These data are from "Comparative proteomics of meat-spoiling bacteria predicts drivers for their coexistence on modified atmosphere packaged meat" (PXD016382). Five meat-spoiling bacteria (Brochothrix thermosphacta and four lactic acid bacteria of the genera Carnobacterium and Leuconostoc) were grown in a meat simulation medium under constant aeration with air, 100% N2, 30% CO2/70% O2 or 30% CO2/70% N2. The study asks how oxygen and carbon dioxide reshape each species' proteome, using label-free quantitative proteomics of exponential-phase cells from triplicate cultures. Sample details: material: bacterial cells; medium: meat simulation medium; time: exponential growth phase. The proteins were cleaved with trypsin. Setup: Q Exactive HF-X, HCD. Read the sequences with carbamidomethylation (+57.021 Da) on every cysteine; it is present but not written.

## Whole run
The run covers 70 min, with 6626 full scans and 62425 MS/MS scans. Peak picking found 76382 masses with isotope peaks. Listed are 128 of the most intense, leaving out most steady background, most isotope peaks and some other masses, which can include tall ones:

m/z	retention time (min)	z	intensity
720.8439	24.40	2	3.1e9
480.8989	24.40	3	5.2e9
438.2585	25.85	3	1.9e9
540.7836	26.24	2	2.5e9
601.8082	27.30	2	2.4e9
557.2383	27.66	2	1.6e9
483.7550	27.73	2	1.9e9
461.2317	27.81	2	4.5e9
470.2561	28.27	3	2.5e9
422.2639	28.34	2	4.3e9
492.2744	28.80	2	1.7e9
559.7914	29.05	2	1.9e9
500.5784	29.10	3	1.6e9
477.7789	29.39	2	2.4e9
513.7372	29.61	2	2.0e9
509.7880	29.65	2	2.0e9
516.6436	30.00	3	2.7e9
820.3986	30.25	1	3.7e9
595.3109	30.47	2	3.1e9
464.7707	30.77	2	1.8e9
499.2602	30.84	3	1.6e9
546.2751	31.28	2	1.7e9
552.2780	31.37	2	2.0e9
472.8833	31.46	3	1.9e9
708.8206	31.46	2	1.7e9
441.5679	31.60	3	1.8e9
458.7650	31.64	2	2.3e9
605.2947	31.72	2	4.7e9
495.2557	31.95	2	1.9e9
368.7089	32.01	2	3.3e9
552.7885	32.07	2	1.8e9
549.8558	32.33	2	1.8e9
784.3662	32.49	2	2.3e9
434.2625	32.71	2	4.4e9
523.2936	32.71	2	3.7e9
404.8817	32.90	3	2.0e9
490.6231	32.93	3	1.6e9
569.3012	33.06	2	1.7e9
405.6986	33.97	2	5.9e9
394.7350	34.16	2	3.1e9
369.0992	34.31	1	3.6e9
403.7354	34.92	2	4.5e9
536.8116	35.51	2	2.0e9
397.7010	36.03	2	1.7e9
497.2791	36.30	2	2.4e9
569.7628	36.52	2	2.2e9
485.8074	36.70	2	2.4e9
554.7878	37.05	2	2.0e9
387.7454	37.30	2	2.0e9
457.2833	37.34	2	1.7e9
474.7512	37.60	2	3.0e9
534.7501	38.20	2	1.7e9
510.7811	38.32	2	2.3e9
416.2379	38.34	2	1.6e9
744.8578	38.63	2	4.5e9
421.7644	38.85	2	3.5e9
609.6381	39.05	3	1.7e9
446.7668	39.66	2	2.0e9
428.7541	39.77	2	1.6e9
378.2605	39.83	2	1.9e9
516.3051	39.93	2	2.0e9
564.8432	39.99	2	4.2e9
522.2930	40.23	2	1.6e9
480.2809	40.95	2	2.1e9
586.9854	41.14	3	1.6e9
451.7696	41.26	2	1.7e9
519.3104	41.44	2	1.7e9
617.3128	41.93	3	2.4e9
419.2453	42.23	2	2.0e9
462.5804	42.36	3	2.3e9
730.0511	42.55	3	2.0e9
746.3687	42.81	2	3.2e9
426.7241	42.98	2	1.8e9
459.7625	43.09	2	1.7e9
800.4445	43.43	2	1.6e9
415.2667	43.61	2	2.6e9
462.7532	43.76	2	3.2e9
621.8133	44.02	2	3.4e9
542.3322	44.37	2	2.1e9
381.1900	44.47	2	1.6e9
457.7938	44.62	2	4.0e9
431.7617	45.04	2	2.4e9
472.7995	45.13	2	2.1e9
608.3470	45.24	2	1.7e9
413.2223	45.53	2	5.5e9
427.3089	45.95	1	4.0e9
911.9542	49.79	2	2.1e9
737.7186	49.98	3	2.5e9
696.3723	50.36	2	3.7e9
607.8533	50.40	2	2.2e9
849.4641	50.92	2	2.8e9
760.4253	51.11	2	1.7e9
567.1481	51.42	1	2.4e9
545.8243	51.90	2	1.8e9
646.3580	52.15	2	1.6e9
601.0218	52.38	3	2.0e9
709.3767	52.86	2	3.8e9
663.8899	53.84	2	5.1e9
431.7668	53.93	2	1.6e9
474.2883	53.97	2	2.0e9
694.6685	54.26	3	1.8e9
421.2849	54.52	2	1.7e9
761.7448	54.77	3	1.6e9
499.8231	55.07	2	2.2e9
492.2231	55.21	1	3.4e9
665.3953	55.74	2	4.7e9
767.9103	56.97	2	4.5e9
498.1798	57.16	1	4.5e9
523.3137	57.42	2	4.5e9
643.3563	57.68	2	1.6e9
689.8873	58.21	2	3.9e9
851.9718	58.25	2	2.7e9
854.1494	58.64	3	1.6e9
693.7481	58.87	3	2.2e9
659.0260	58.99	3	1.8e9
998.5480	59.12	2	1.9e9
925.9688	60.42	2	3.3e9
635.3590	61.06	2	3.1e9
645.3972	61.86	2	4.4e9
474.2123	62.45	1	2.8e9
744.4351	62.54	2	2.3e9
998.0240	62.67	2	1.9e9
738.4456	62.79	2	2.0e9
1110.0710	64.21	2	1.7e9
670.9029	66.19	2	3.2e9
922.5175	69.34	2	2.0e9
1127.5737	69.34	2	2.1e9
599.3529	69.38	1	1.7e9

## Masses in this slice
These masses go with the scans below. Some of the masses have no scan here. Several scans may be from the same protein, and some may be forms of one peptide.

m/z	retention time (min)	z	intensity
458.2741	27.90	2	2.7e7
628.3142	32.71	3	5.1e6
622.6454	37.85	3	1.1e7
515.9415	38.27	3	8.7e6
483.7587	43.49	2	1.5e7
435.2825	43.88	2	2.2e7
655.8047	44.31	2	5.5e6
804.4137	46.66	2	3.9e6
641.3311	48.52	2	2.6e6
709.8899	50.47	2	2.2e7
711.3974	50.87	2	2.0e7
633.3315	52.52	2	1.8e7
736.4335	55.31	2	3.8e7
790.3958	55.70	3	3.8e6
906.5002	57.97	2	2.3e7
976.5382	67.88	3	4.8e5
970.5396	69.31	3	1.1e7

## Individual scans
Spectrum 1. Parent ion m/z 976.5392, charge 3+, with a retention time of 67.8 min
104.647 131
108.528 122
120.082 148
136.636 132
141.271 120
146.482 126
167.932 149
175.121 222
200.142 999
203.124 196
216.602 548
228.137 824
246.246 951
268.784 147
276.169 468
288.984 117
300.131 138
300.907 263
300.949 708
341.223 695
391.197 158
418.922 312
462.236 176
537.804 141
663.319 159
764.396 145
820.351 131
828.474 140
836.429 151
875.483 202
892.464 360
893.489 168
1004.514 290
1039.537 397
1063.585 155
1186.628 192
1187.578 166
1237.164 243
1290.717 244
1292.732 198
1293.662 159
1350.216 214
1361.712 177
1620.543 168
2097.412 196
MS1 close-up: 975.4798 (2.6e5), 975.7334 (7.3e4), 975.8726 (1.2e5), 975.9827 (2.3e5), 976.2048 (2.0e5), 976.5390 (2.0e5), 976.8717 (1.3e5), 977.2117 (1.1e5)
Ranked matches:
1. NIILTNASGIHGVPIAESVFGM(ox)LLADTR selected as M+2 (very likely)
Protein: Phosphoglycerate dehydrogenase (RAK27_02710, A0AAW9JXY9)
Explained peaks: imm. F at 120.082 | y1+ at 175.121 | a2+ at 200.142 | b2+ at 228.137 | y2+ at 276.169 | b3+ at 341.223 | y3+ at 391.197 | y4+ at 462.236 | y8+ at 892.464 | y9+ at 1039.537 | y13-CH4SO+ at 1361.712

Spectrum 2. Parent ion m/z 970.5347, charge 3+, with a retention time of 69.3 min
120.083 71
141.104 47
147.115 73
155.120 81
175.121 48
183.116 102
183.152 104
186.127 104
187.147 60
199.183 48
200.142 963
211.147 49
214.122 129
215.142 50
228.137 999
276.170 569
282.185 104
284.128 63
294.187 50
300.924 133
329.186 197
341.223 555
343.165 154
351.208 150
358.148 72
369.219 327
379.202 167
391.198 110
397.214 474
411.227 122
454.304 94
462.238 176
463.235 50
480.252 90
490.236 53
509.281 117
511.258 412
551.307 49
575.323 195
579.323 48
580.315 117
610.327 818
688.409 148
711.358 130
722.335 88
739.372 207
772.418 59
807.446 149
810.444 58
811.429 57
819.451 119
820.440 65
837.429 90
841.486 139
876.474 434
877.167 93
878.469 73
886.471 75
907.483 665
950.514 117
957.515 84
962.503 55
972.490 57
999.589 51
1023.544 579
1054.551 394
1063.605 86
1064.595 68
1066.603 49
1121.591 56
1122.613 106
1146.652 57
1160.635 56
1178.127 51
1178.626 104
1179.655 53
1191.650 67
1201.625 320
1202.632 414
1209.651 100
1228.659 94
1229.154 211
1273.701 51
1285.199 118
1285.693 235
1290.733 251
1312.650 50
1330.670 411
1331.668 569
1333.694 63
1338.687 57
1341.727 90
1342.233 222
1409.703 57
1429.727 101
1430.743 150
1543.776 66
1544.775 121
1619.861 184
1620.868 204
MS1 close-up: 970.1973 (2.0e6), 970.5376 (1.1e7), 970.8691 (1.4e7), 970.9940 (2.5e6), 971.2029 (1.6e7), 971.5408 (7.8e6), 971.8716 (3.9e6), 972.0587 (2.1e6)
Ranked matches:
1. NIILTNASGIHGVPIAESVFGMLLADTR (near certain)
Protein: Phosphoglycerate dehydrogenase (RAK27_02710, A0AAW9JXY9)
Explained peaks: imm. F at 120.083 | y1+ at 175.121 | a2+ at 200.142 | b2+ at 228.137 | y2+ at 276.170 | int. PIA at 282.185 | int. LTN at 329.186 | b3+ at 341.223 | y3+ at 391.198 | int. PIAE at 411.227 | b4+ at 454.304 | y4+ at 462.238 | y5+ at 575.323 | y6+ at 688.409 | b8-NH3+ at 810.444 | y7+ at 819.451 | y8+ at 876.474 | y9+ at 1023.544 | y10+ at 1122.613 | y23++ at 1178.127 | y23++ iso1 at 1178.626 | y11+ at 1209.651 | y24++ at 1228.659 | y24++ iso1 at 1229.154 | b13-NH3+ at 1273.701 | y25++ at 1285.199 | y25++ iso1 at 1285.693 | b13+ at 1290.733 | y12+ at 1338.687 | y26++ at 1341.727 | y26++ iso1 at 1342.233 | y15+ at 1619.861 | y15+ iso1 at 1620.868

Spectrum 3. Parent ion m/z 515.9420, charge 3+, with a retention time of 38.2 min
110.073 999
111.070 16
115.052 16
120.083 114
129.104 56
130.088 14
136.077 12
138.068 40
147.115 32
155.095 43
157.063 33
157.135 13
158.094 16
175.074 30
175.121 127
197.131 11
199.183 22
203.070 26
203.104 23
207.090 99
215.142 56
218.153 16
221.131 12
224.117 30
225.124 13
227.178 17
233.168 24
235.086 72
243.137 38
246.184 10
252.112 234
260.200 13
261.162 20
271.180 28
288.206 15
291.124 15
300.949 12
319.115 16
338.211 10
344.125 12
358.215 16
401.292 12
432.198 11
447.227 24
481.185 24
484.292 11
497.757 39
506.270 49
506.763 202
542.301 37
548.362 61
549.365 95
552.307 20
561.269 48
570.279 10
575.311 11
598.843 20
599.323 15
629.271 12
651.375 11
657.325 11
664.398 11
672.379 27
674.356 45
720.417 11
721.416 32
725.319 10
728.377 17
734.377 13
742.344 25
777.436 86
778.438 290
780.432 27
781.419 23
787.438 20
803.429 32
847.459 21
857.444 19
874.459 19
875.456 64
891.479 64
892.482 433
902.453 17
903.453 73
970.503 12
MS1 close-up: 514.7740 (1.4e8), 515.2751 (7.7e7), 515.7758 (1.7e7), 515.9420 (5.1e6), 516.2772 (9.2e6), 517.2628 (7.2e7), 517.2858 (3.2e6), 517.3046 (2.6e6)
Ranked matches:
1. SDFLLENKDSHLK (near certain)
Protein: Phosphoglycerate dehydrogenase (RAK27_02710, A0AAW9JXY9)
Explained peaks: imm. H at 110.073 | imm. F at 120.083 | y1-H2O+ at 129.104 | y1-NH3+ at 130.088 | y1+ at 147.115 | a2+ at 175.074 | b2+ at 203.070 | y2+ at 260.200 | y4+ at 484.292 | y9++ at 542.301 | y10++ at 598.843 | y5+ at 599.323 | y11++ at 672.379 | y8+ at 970.503
Probable second peptide in the scan: ELILNGGDAK, charge 2, m/z 515.29; its peaks: y2+ at 218.153 | b2+ at 243.137 | y5+ at 447.227 | y6+ at 561.269 | y7+ at 674.356 | y8+ at 787.438

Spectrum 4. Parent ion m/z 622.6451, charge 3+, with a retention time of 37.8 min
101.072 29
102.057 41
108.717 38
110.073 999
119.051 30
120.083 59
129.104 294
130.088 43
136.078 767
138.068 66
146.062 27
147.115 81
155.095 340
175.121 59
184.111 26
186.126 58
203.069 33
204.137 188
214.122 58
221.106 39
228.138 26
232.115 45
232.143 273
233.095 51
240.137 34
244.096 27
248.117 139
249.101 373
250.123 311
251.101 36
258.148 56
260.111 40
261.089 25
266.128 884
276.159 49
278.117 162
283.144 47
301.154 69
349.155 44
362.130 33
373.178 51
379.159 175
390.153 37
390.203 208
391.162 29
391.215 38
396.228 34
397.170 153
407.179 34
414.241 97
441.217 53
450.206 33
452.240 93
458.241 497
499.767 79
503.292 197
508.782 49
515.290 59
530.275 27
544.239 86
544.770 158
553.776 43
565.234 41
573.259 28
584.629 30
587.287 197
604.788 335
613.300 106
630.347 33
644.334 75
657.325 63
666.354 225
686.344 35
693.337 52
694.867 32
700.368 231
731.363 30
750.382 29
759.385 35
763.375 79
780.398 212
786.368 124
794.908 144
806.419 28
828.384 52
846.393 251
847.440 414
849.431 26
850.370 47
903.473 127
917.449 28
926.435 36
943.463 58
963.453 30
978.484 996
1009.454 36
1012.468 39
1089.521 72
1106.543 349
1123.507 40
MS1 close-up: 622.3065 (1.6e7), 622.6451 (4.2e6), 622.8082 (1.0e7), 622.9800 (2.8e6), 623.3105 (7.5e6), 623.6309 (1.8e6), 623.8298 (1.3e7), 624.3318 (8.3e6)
Ranked matches:
1. NYAEEKDIPLKDMDGK (near certain)
Protein: ROK family protein (RAK27_01630, A0AAW9JLD6)
Explained peaks: imm. E at 102.057 | y1-H2O+ at 129.104 | y1-NH3+ at 130.088 | imm. Y at 136.078 | y1+ at 147.115 | y2-H2O+ at 186.126 | y2+ at 204.137 | a2+ at 250.123 | b2-NH3+ at 261.089 | b2+ at 278.117 | y3-H2O+ at 301.154 | b3+ at 349.155 | int. EKD at 373.178 | y4+ at 450.206 | y8++ at 452.240 | y9++ at 508.782 | y14+++ at 530.275 | y5+ at 565.234 | y15+++ at 584.629 | y11++ at 630.347 | y6+ at 693.337 | y12++ at 694.867 | y13-H2O++ at 750.382 | y13++ at 759.385 | y14++ at 794.908 | y7+ at 806.419 | b7+ at 850.370 | y8+ at 903.473 | b8+ at 963.453
Probable second peptide in the scan: HQMFLEPEGR, charge 2, m/z 622.31; its peaks: y1+ at 175.121 | y2+ at 232.143 | b2+ at 266.128 | b3+ at 397.170 | y4+ at 458.241 | b4+ at 544.239 | y5+ at 587.287 | b5+ at 657.325 | y6+ at 700.368 | b6+ at 786.368 | y7+ at 847.440 | y8+ at 978.484 | b8+ at 1012.468 | y9+ at 1106.543

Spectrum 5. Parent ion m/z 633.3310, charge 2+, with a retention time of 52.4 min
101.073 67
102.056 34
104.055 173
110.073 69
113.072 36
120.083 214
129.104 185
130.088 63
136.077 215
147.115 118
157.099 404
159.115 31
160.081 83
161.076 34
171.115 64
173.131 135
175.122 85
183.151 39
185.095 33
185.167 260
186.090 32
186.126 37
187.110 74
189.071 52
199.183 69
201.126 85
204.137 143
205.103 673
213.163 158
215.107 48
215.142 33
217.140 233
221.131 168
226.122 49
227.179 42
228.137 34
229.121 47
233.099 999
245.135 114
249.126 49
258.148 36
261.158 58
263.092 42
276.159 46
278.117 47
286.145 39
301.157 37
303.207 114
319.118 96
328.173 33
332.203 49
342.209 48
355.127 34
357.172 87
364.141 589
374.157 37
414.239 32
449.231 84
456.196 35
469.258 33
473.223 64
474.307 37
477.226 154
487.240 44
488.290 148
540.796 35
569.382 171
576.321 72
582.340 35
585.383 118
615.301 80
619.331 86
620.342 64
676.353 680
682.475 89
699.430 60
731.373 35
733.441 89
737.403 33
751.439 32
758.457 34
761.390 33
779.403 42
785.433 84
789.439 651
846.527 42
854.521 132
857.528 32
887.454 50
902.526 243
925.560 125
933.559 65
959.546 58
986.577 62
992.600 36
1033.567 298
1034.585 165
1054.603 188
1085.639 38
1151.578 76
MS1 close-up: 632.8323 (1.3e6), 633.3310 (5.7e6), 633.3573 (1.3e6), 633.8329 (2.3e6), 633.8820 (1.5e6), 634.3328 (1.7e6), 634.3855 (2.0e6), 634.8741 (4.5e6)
Ranked matches:
1. TMMIIGMGQVGK (near certain)
Protein: Phosphoglycerate dehydrogenase (RAK27_02710, A0AAW9JXY9)
Explained peaks: imm. Q at 101.073 | imm. M at 104.055 | y1-H2O+ at 129.104 | y1-NH3+ at 130.088 | y1+ at 147.115 | int. VG at 157.099 | int. GM-CO at 161.076 | int. IG at 171.115 | int. GQ at 186.090 | y2-H2O+ at 186.126 | y2-NH3+ at 187.110 | int. GM at 189.071 | int. II-CO at 199.183 | y2+ at 204.137 | a2+ at 205.103 | int. MI-CO at 217.140 | int. II at 227.179 | int. QV at 228.137 | b2+ at 233.099 | int. MI at 245.135 | int. MM at 263.092 | y3+ at 303.207 | b3+ at 364.141 | int. GMGQ at 374.157 | y4-NH3+ at 414.239 | a4+ at 449.231 | b4+ at 477.226 | y5+ at 488.290 | y6+ at 619.331 | y7+ at 676.353 | y8+ at 789.439 | y9+ at 902.526 | y10+ at 1033.567
Probable second peptide in the scan: LVEAGDLPIIAR, charge 2, m/z 633.88; its peaks: y1+ at 175.122 | b2+ at 213.163 | b3+ at 342.209 | y5+ at 569.382 | y6+ at 682.475 | y8+ at 854.521 | y9+ at 925.560 | y10+ at 1054.603

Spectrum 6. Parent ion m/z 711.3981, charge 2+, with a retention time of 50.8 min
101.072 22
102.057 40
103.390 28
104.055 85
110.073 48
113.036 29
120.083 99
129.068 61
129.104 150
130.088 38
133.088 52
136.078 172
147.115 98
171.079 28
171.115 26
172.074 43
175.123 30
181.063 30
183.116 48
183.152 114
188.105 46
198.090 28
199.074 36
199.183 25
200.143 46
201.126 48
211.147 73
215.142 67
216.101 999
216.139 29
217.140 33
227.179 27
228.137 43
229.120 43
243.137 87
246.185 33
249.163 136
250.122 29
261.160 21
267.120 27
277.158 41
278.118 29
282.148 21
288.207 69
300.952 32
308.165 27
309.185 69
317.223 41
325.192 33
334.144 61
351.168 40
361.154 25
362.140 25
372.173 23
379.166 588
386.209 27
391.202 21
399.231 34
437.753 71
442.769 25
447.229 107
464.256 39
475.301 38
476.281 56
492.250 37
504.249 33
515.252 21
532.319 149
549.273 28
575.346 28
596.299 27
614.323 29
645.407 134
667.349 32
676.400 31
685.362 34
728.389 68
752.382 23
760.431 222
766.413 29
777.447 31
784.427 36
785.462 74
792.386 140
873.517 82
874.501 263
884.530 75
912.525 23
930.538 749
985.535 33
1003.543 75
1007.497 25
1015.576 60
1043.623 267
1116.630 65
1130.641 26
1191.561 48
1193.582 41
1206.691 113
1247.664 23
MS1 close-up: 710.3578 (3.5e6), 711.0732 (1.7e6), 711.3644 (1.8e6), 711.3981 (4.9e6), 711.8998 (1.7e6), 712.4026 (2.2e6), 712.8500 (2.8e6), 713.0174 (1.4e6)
Ranked matches:
1. TNYIGIDIGGTAVK (near certain)
Protein: ROK family protein (RAK27_01630, A0AAW9JLD6)
Explained peaks: y1-H2O+ at 129.104 | y1-NH3+ at 130.088 | imm. Y at 136.078 | y1+ at 147.115 | int. IG at 171.115 | a2+ at 188.105 | b2-H2O+ at 198.090 | b2-NH3+ at 199.074 | int. ID-CO at 201.126 | b2+ at 216.101 | int. IGG at 228.137 | int. ID at 229.120 | y2+ at 246.185 | int. YI-CO at 249.163 | int. NY-CO at 250.122 | int. YI at 277.158 | int. NY at 278.118 | y3+ at 317.223 | a3+ at 351.168 | b3-H2O+ at 361.154 | b3-NH3+ at 362.140 | b3+ at 379.166 | int. NYI at 391.202 | int. IGID at 399.231 | a4+ at 464.256 | b4+ at 492.250 | y6+ at 532.319 | b5+ at 549.273 | y7+ at 645.407 | y8+ at 760.431 | y9+ at 873.517 | y10-H2O+ at 912.525 | y10+ at 930.538 | y11+ at 1043.623 | y12+ at 1206.691

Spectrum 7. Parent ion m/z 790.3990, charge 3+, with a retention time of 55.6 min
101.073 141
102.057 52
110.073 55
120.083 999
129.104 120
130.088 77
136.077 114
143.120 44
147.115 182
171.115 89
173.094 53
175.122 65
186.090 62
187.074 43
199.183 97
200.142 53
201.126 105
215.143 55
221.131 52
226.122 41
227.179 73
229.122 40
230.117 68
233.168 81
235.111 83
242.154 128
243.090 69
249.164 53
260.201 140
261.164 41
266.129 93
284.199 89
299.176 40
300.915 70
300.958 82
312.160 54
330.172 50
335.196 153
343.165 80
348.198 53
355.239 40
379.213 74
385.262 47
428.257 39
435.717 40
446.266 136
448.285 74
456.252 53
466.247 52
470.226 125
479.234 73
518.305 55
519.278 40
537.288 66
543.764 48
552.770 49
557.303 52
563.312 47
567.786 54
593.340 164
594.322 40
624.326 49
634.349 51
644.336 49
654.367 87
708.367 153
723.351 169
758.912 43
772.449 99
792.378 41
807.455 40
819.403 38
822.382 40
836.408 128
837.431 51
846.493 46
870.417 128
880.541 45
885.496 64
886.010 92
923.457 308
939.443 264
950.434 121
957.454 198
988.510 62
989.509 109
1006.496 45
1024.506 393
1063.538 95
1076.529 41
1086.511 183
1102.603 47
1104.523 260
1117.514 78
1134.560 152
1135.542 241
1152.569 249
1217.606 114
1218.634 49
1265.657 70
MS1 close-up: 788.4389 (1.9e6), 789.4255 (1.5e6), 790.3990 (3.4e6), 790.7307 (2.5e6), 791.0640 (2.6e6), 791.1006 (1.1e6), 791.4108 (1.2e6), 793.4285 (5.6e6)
Ranked matches:
1. GAHLSAGEFSFIQTSQDFGELK (near certain)
Protein: ROK family protein (RAK27_01630, A0AAW9JLD6)
Explained peaks: a2+ at 101.073 | imm. E at 102.057 | imm. H at 110.073 | imm. F at 120.083 | y1-H2O+ at 129.104 | y1-NH3+ at 130.088 | y1+ at 147.115 | int. GE at 187.074 | int. LS at 201.126 | int. QT at 230.117 | int. FI-CO at 233.168 | int. FS at 235.111 | int. IQ at 242.154 | y2+ at 260.201 | int. FI at 261.164 | b3+ at 266.129 | int. SFI at 348.198 | b4+ at 379.213 | y4-H2O+ at 428.257 | b9++ at 435.717 | y4+ at 446.266 | b5+ at 466.247 | b10-H2O++ at 470.226 | b10++ at 479.234 | b6-H2O+ at 519.278 | b6+ at 537.288 | b11-H2O++ at 543.764 | b11++ at 552.770 | y10-H2O++ at 567.786 | y5+ at 593.340 | y11-H2O++ at 624.326 | y6+ at 708.367 | b8+ at 723.351 | y7-NH3+ at 819.403 | b9+ at 870.417 | y8+ at 923.457 | b10-H2O+ at 939.443 | b10+ at 957.454 | y9-H2O+ at 1006.496 | y9+ at 1024.506 | a11+ at 1076.529 | b11-H2O+ at 1086.511 | b11+ at 1104.523 | y10-H2O+ at 1134.560 | y10-NH3+ at 1135.542 | y10+ at 1152.569 | b12+ at 1217.606 | y11+ at 1265.657
Probable second peptide in the scan: GQIAETVLLPGDPLR, charge 2, m/z 789.96; its peaks: y1+ at 175.122 | b2+ at 186.090 | b3+ at 299.176 | y3+ at 385.262 | y6+ at 654.367 | y8+ at 880.541

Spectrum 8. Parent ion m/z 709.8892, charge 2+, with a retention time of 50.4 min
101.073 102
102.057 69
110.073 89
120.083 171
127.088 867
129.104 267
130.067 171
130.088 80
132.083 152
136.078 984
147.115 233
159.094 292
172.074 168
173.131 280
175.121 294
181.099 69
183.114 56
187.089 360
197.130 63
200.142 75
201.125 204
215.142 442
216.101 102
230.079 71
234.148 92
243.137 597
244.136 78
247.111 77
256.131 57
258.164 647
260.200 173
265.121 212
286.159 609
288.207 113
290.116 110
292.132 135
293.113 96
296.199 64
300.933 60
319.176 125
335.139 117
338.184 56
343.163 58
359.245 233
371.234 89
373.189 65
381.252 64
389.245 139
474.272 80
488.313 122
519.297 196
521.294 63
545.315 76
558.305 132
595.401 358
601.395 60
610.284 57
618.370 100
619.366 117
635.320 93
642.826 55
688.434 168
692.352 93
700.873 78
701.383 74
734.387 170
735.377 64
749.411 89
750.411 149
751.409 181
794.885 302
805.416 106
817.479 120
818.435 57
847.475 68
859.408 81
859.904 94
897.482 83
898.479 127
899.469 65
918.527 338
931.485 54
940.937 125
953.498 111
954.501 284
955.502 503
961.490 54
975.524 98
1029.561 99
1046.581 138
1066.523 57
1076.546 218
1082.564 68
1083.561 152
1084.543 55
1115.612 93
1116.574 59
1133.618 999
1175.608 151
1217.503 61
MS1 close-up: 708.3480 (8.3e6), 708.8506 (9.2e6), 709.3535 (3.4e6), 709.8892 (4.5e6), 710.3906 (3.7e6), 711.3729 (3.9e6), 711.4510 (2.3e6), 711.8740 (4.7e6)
Ranked matches:
1. VWSQTESLVELK (near certain)
Protein: Phosphoglycerate dehydrogenase (RAK27_02710, A0AAW9JXY9)
Explained peaks: imm. Q at 101.073 | imm. E at 102.057 | y1-H2O+ at 129.104 | y1-NH3+ at 130.088 | y1+ at 147.115 | imm. W at 159.094 | a2+ at 258.164 | y2+ at 260.200 | b2+ at 286.159 | y3-H2O+ at 371.234 | b3+ at 373.189 | y3+ at 389.245 | y4+ at 488.313 | y10-H2O++ at 558.305 | y5+ at 601.395 | y6+ at 688.434 | precursor-NH3++ at 701.383 | y7+ at 817.479 | y8+ at 918.527 | y9-NH3+ at 1029.561 | y9+ at 1046.581 | y10-H2O+ at 1115.612 | y10+ at 1133.618
Probable second peptide in the scan: GNYQGFMVSIGSR, charge 2, m/z 708.35; its peaks: b2+ at 172.074 | y1+ at 175.121 | y3+ at 319.176 | b3+ at 335.139 | y5+ at 519.297 | y7+ at 749.411 | y9+ at 953.498

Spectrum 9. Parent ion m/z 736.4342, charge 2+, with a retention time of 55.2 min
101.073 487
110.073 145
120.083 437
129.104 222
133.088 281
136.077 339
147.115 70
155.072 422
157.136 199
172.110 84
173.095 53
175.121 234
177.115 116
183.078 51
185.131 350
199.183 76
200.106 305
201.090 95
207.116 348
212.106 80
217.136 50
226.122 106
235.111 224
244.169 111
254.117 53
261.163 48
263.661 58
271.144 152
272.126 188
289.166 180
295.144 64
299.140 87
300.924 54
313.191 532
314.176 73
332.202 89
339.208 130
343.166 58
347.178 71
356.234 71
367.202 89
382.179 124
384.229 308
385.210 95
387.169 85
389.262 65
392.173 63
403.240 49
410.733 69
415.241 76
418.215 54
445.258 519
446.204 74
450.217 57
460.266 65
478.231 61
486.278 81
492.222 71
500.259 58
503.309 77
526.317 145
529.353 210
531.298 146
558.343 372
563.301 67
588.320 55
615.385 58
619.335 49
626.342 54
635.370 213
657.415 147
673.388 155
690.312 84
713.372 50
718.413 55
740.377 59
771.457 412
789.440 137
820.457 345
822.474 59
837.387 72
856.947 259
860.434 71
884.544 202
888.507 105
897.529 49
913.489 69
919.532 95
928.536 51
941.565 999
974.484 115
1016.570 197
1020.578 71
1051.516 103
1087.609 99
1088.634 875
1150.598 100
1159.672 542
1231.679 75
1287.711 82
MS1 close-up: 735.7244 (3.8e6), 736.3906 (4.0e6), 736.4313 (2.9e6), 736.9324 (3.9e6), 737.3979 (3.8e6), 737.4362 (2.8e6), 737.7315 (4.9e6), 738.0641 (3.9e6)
Ranked matches:
1. LAQAFGLNVIGVNR (near certain)
Protein: Phosphoglycerate dehydrogenase (RAK27_02710, A0AAW9JXY9)
Explained peaks: imm. Q at 101.073 | imm. F at 120.083 | a2+ at 157.136 | int. AQ-CO at 172.110 | y1+ at 175.121 | b2+ at 185.131 | int. AQ at 200.106 | int. AQA at 271.144 | y2+ at 289.166 | b3+ at 313.191 | int. QAF at 347.178 | a4+ at 356.234 | b4-NH3+ at 367.202 | b4+ at 384.229 | int. AQAF at 418.215 | y4+ at 445.258 | b5+ at 531.298 | y5+ at 558.343 | b6+ at 588.320 | y6+ at 657.415 | y7+ at 771.457 | y8+ at 884.544 | y9+ at 941.565 | y10+ at 1088.634 | y11+ at 1159.672
Probable second peptide in the scan: AYFLEHVNPNTVFFHTLR, charge 3, m/z 735.72; its peaks: b2+ at 235.111 | b3+ at 382.179 | y4+ at 526.317 | y5+ at 673.388 | y6+ at 820.457 | y7+ at 919.532 | b8+ at 974.484 | y8+ at 1020.578 | y10+ at 1231.679

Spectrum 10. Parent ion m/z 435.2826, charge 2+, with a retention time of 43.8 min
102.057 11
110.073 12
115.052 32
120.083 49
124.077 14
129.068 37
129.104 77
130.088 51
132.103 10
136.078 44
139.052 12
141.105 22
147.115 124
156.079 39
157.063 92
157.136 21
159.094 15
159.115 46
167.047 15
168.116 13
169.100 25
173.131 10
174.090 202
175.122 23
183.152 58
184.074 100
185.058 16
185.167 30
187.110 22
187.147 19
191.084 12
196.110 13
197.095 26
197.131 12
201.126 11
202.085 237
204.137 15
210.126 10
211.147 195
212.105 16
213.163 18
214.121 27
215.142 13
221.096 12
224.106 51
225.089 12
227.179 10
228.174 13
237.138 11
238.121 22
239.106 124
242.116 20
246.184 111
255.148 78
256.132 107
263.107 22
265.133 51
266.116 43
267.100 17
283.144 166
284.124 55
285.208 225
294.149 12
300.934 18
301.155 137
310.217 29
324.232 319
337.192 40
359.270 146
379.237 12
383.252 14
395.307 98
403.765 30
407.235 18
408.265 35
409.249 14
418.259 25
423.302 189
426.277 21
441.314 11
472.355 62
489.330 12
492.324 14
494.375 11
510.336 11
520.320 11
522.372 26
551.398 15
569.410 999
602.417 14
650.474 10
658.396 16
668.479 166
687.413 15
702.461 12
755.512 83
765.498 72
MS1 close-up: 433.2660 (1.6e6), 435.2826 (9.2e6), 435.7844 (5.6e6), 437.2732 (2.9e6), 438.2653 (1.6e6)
Ranked matches:
1. NSVPLLVK (near certain)
Protein: ROK family protein (RAK27_01630, A0AAW9JLD6)
Explained peaks: y1-H2O+ at 129.104 | y1-NH3+ at 130.088 | y1+ at 147.115 | int. SV-CO at 159.115 | int. SV-H2O at 169.100 | a2+ at 174.090 | int. PL-CO at 183.152 | b2-H2O+ at 184.074 | b2-NH3+ at 185.058 | int. LV-CO at 185.167 | int. SV at 187.110 | int. VP at 197.131 | b2+ at 202.085 | int. PL at 211.147 | int. LV at 213.163 | int. LL at 227.179 | y2-H2O+ at 228.174 | y2+ at 246.184 | b3-H2O+ at 283.144 | b3-NH3+ at 284.124 | y5++ at 285.208 | b3+ at 301.155 | int. VPL at 310.217 | int. PLL at 324.232 | y3+ at 359.270 | int. VPLL at 423.302 | precursor-H2O++ at 426.277 | y4+ at 472.355 | y5+ at 569.410 | y6+ at 668.479 | y7+ at 755.512

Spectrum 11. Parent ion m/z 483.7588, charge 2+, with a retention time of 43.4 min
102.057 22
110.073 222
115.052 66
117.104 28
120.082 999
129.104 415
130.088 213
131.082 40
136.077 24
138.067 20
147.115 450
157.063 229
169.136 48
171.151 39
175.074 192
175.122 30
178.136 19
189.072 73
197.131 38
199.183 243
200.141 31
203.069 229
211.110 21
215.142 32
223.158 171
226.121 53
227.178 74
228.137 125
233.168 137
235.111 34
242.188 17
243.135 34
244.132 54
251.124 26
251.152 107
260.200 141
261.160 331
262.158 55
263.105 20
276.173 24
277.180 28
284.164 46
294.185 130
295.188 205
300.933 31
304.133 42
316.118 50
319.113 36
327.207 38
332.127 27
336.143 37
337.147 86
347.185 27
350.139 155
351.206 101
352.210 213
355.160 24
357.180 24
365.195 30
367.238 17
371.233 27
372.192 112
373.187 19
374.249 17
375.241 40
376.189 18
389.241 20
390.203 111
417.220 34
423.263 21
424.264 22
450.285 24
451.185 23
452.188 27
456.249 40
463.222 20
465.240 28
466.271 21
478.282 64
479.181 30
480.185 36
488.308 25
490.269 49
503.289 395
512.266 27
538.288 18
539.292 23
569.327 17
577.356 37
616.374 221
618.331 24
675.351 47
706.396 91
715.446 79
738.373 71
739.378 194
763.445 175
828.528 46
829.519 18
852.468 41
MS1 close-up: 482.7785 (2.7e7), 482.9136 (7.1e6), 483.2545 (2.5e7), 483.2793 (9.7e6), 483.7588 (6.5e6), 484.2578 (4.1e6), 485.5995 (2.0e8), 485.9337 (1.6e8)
Ranked matches:
1. SDFLLENK selected as M+1 (near certain)
Protein: Phosphoglycerate dehydrogenase (RAK27_02710, A0AAW9JXY9)
Explained peaks: imm. E at 102.057 | imm. F at 120.082 | y1-H2O+ at 129.104 | y1-NH3+ at 130.088 | y1+ at 147.115 | a2+ at 175.074 | int. LL-CO at 199.183 | b2+ at 203.069 | int. LE-CO at 215.142 | int. LL at 227.178 | int. DF-CO at 235.111 | int. LE at 243.135 | y2-NH3+ at 244.132 | y2+ at 261.160 | int. DF at 263.105 | b3-H2O+ at 332.127 | b3+ at 350.139 | int. LEN at 357.180 | y3-H2O+ at 372.192 | int. FLL at 374.249 | int. DFL at 376.189 | y3+ at 390.203 | b4+ at 463.222 | y4+ at 503.289 | y5+ at 616.374 | y6+ at 763.445

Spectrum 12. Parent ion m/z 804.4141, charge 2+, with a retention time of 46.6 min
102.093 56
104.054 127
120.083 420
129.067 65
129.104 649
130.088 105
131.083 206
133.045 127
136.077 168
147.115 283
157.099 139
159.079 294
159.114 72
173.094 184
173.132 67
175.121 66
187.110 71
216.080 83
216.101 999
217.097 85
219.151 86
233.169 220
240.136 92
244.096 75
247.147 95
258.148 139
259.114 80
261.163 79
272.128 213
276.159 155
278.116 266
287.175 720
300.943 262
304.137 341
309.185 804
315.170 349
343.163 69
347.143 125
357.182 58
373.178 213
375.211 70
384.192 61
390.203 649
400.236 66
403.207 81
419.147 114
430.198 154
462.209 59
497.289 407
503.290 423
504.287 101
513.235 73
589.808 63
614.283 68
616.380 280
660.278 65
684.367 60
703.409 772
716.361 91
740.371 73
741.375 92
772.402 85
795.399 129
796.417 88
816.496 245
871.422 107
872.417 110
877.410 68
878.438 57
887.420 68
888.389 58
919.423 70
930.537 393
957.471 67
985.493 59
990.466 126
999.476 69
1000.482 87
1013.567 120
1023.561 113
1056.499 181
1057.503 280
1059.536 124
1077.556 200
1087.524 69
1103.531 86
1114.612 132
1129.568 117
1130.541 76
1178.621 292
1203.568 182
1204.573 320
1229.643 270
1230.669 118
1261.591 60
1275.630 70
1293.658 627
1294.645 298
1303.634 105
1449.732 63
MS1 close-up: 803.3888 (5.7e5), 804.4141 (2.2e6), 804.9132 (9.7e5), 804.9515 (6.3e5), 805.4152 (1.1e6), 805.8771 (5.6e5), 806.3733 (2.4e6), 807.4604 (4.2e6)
Ranked matches:
1. SAGVDTM(ox)NLSLLNEK (near certain)
Protein: Phosphoglycerate dehydrogenase (RAK27_02710, A0AAW9JXY9)
Explained peaks: imm. M at 104.054 | int. AG at 129.067 | y1-H2O+ at 129.104 | y1-NH3+ at 130.088 | a2+ at 131.083 | y1+ at 147.115 | int. GV at 157.099 | b2+ at 159.079 | b3+ at 216.101 | int. NE at 244.096 | y2-H2O+ at 258.148 | int. GVD at 272.128 | y2+ at 276.159 | a4+ at 287.175 | b4+ at 315.170 | int. AGVD at 343.163 | int. LNE at 357.182 | y3-NH3+ at 373.178 | y3+ at 390.203 | y7-NH3++ at 400.236 | b5+ at 430.198 | int. M(ox)NLS at 462.209 | y4+ at 503.290 | b6-H2O+ at 513.235 | y10++ at 589.808 | b7-CH4SO+ at 614.283 | y5+ at 616.380 | b7-H2O+ at 660.278 | y6+ at 703.409 | y13-H2O++ at 716.361 | precursor-H2O++ at 795.399 | y7+ at 816.496 | b9-NH3+ at 888.389 | y8+ at 930.537 | b11-H2O+ at 1087.524 | y10+ at 1178.621 | y11-H2O+ at 1275.630 | y11+ at 1293.658 | y13+ at 1449.732
Probable second peptide in the scan: TAMVFGQMNEPPGAR, charge 2, m/z 803.39; its peaks: b2+ at 173.094 | y1+ at 175.121 | b3+ at 304.137 | b4+ at 403.207 | y5+ at 497.289 | y8+ at 871.422 | y9+ at 999.476 | y10+ at 1056.499 | y11+ at 1203.568

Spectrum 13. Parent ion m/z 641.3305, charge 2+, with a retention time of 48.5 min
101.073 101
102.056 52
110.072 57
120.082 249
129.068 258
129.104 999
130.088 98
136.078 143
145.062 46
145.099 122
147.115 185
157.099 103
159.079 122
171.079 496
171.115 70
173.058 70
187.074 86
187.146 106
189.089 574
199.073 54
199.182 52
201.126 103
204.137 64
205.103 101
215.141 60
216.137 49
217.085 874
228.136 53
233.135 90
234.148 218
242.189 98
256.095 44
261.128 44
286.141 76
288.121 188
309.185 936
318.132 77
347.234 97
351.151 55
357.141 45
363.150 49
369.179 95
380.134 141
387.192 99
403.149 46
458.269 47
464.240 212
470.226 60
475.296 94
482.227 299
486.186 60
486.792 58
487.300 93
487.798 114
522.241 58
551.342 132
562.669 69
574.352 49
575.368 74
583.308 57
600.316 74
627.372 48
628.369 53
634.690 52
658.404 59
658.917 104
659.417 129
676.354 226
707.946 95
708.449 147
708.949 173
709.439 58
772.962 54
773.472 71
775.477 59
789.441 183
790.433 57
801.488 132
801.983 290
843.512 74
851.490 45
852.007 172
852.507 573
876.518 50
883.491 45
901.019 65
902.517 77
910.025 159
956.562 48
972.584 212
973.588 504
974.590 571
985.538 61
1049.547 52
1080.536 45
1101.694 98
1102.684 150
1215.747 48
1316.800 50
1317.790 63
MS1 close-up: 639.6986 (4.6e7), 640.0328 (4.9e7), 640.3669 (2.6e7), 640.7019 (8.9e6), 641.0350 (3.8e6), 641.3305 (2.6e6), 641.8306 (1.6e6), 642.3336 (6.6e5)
Compared with scan 5, the neutral mass is about 16.00 Da heavier. Recurring here: that scan's y1+, y2+, y7+, y8+ and y9+. Moved by the same mass: scan 5's b3+ to 380.134.
Ranked matches:
1. TMM(ox)IIGMGQVGK (very likely)
Protein: Phosphoglycerate dehydrogenase (RAK27_02710, A0AAW9JXY9)
Explained peaks: imm. Q at 101.073 | y1-H2O+ at 129.104 | y1-NH3+ at 130.088 | y1+ at 147.115 | y2+ at 204.137 | a2+ at 205.103 | b3+ at 380.134 | y7+ at 676.354 | y8+ at 789.441 | y9+ at 902.517

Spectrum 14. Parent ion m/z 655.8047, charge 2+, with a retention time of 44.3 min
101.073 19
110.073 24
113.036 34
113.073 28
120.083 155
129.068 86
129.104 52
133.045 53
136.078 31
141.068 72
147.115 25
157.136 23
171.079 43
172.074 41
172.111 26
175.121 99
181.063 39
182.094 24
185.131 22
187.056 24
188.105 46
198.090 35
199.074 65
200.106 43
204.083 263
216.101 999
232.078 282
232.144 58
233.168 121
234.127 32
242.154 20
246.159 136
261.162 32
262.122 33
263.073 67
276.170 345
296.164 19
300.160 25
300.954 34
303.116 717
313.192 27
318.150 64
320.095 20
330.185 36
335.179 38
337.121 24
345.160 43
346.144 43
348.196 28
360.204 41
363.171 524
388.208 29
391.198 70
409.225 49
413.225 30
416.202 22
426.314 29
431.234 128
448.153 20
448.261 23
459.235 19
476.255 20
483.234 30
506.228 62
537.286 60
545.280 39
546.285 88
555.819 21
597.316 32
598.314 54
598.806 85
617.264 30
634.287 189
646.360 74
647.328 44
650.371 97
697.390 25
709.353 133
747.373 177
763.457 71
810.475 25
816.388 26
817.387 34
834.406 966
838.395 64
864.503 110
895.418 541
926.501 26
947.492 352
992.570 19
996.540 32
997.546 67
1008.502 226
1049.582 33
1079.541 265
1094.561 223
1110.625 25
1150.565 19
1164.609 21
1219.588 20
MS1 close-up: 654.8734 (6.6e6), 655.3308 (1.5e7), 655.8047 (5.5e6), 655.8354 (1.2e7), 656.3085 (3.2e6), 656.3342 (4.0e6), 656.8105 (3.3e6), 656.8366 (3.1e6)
Ranked matches:
1. CAALGEYWQGR (very likely)
Protein: ROK family protein (RAK27_01630, A0AAW9JLD6)
Explained peaks: imm. Q at 101.073 | a1+ at 133.045 | imm. Y at 136.078 | y1+ at 175.121 | a2+ at 204.083 | b2+ at 232.078 | y2+ at 232.144 | int. ALG at 242.154 | int. LGE at 300.160 | b3+ at 303.116 | int. AALG at 313.192 | y3+ at 360.204 | a4+ at 388.208 | b4+ at 416.202 | y4+ at 546.285 | y5+ at 709.353 | y6+ at 838.395 | y7+ at 895.418 | y8+ at 1008.502 | y9+ at 1079.541
Probable second peptide in the scan: TNFISIQDDTR, charge 2, m/z 655.33; its peaks: b2+ at 216.101 | y2+ at 276.170 | b3+ at 363.171 | y3+ at 391.198 | b4+ at 476.255 | y4+ at 506.228 | y5+ at 634.287 | y6+ at 747.373 | y7+ at 834.406 | y8+ at 947.492 | y9+ at 1094.561

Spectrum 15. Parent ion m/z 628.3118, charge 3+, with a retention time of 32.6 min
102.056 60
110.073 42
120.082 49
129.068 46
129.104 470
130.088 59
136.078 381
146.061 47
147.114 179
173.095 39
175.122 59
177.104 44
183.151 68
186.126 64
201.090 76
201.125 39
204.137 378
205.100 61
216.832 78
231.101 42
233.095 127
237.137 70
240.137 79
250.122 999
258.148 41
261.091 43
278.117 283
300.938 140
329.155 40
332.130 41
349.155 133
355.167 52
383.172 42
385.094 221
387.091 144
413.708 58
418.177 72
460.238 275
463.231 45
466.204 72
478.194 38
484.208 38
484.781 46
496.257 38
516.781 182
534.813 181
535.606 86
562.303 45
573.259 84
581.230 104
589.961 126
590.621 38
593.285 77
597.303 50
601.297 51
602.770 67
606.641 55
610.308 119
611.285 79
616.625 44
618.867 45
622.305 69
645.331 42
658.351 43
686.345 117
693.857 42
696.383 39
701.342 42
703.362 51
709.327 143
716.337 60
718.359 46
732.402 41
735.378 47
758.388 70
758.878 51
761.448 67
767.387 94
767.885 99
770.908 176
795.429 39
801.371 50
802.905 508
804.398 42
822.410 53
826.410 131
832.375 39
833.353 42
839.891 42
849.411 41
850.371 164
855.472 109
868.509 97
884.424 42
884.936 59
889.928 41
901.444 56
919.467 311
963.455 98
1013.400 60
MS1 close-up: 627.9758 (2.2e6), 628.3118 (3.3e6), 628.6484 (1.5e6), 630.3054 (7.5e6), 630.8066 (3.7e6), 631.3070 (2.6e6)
Ranked matches:
1. NYAEEKDIPLKDM(ox)DGK selected as M+1 (near certain)
Protein: ROK family protein (RAK27_01630, A0AAW9JLD6)
Explained peaks: imm. E at 102.056 | y1-H2O+ at 129.104 | y1-NH3+ at 130.088 | imm. Y at 136.078 | y1+ at 147.114 | int. AE-CO at 173.095 | y2-H2O+ at 186.126 | int. AE at 201.090 | y2+ at 204.137 | int. EK-H2O at 240.137 | a2+ at 250.122 | int. EK at 258.148 | b2-NH3+ at 261.091 | b2+ at 278.117 | b3-NH3+ at 332.130 | b3+ at 349.155 | y6++ at 355.167 | y8++ at 460.238 | y4+ at 466.204 | b4+ at 478.194 | y9-CH4SO++ at 484.781 | y9++ at 516.781 | y14+++ at 535.606 | y5+ at 581.230 | y15+++ at 589.961 | precursor-CH4SO+++ at 606.641 | precursor-NH3+++ at 622.305 | y6-CH4SO+ at 645.331 | y12-H2O++ at 693.857 | y6+ at 709.327 | int. PLKDM(ox)D at 716.337 | y13-H2O++ at 758.388 | y13-NH3++ at 758.878 | y13++ at 767.387 | y13++ iso1 at 767.885 | y14-CH4SO++ at 770.908 | y14++ at 802.905 | y7-H2O+ at 804.398 | y7+ at 822.410 | b14++ at 839.891 | b7+ at 850.371 | y8-CH4SO+ at 855.472 | y8+ at 919.467 | b8+ at 963.455

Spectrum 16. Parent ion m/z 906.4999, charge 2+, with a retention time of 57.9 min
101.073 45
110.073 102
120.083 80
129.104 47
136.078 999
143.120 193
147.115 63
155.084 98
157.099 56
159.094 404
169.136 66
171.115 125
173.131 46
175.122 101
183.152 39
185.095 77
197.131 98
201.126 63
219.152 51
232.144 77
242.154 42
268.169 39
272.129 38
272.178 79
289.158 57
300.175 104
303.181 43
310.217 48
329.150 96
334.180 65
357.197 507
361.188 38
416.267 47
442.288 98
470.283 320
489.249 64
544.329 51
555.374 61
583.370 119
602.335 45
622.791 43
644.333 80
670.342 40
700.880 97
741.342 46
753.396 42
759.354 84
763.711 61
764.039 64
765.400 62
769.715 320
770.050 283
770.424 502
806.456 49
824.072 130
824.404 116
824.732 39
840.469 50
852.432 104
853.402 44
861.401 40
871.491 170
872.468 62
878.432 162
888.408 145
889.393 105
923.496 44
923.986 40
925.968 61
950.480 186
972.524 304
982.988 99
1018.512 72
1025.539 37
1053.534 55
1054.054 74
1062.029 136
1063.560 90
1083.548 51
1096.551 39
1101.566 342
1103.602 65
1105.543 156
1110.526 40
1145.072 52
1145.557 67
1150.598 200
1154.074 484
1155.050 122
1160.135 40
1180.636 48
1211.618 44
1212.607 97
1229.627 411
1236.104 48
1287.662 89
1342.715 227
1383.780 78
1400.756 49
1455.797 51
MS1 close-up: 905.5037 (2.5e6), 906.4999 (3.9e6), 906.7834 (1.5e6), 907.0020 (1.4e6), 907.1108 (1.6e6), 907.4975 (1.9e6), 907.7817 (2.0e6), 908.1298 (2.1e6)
Ranked matches:
1. GIWLLQETTPEQLQR (near certain)
Protein: Phosphoglycerate dehydrogenase (RAK27_02710, A0AAW9JXY9)
Explained peaks: imm. Q at 101.073 | a2+ at 143.120 | imm. W at 159.094 | b2+ at 171.115 | y1+ at 175.122 | y2+ at 303.181 | b3+ at 357.197 | y3+ at 416.267 | a4+ at 442.288 | b4+ at 470.283 | y4+ at 544.329 | a5+ at 555.374 | b5+ at 583.370 | y6-NH3+ at 753.396 | y6+ at 770.424 | b7+ at 840.469 | y8+ at 972.524 | b9-NH3+ at 1025.539 | y9-H2O+ at 1083.548 | y9+ at 1101.566 | y10-H2O+ at 1211.618 | y10-NH3+ at 1212.607 | y10+ at 1229.627 | y11+ at 1342.715 | y12+ at 1455.797

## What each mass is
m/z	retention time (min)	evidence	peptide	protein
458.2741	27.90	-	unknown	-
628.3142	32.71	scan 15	NYAEEKDIPLKDM(ox)DGK selected as M+1	ROK family protein (A0AAW9JLD6)
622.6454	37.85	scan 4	NYAEEKDIPLKDMDGK	ROK family protein (A0AAW9JLD6)
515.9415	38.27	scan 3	SDFLLENKDSHLK	Phosphoglycerate dehydrogenase (A0AAW9JXY9)
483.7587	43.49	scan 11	SDFLLENK selected as M+1	Phosphoglycerate dehydrogenase (A0AAW9JXY9)
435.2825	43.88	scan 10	NSVPLLVK	ROK family protein (A0AAW9JLD6)
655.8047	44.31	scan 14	CAALGEYWQGR	ROK family protein (A0AAW9JLD6)
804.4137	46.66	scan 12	SAGVDTM(ox)NLSLLNEK	Phosphoglycerate dehydrogenase (A0AAW9JXY9)
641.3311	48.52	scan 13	TMM(ox)IIGMGQVGK	Phosphoglycerate dehydrogenase (A0AAW9JXY9)
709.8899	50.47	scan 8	VWSQTESLVELK	Phosphoglycerate dehydrogenase (A0AAW9JXY9)
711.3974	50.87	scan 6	TNYIGIDIGGTAVK	ROK family protein (A0AAW9JLD6)
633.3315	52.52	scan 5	TMMIIGMGQVGK	Phosphoglycerate dehydrogenase (A0AAW9JXY9)
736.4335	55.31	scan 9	LAQAFGLNVIGVNR	Phosphoglycerate dehydrogenase (A0AAW9JXY9)
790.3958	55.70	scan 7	GAHLSAGEFSFIQTSQDFGELK	ROK family protein (A0AAW9JLD6)
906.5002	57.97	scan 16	GIWLLQETTPEQLQR	Phosphoglycerate dehydrogenase (A0AAW9JXY9)
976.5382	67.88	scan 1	NIILTNASGIHGVPIAESVFGM(ox)LLADTR selected as M+2	Phosphoglycerate dehydrogenase (A0AAW9JXY9)
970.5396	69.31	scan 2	NIILTNASGIHGVPIAESVFGMLLADTR	Phosphoglycerate dehydrogenase (A0AAW9JXY9)

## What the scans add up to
- Scans 1, 2, 3, 5, 8, 9, 11, 12, 13 and 16: 8 peptides of Phosphoglycerate dehydrogenase (RAK27_02710, A0AAW9JXY9). These scans cover residues 5-19, 56-68, 74-116, 129-140, 143-154 and 159-172 of its 320 residues.
- Scans 4, 6, 7, 10, 14 and 15: 5 peptides of ROK family protein (RAK27_01630, A0AAW9JLD6). These scans cover residues 2-15, 108-118, 147-168 and 175-198 of its 300 residues.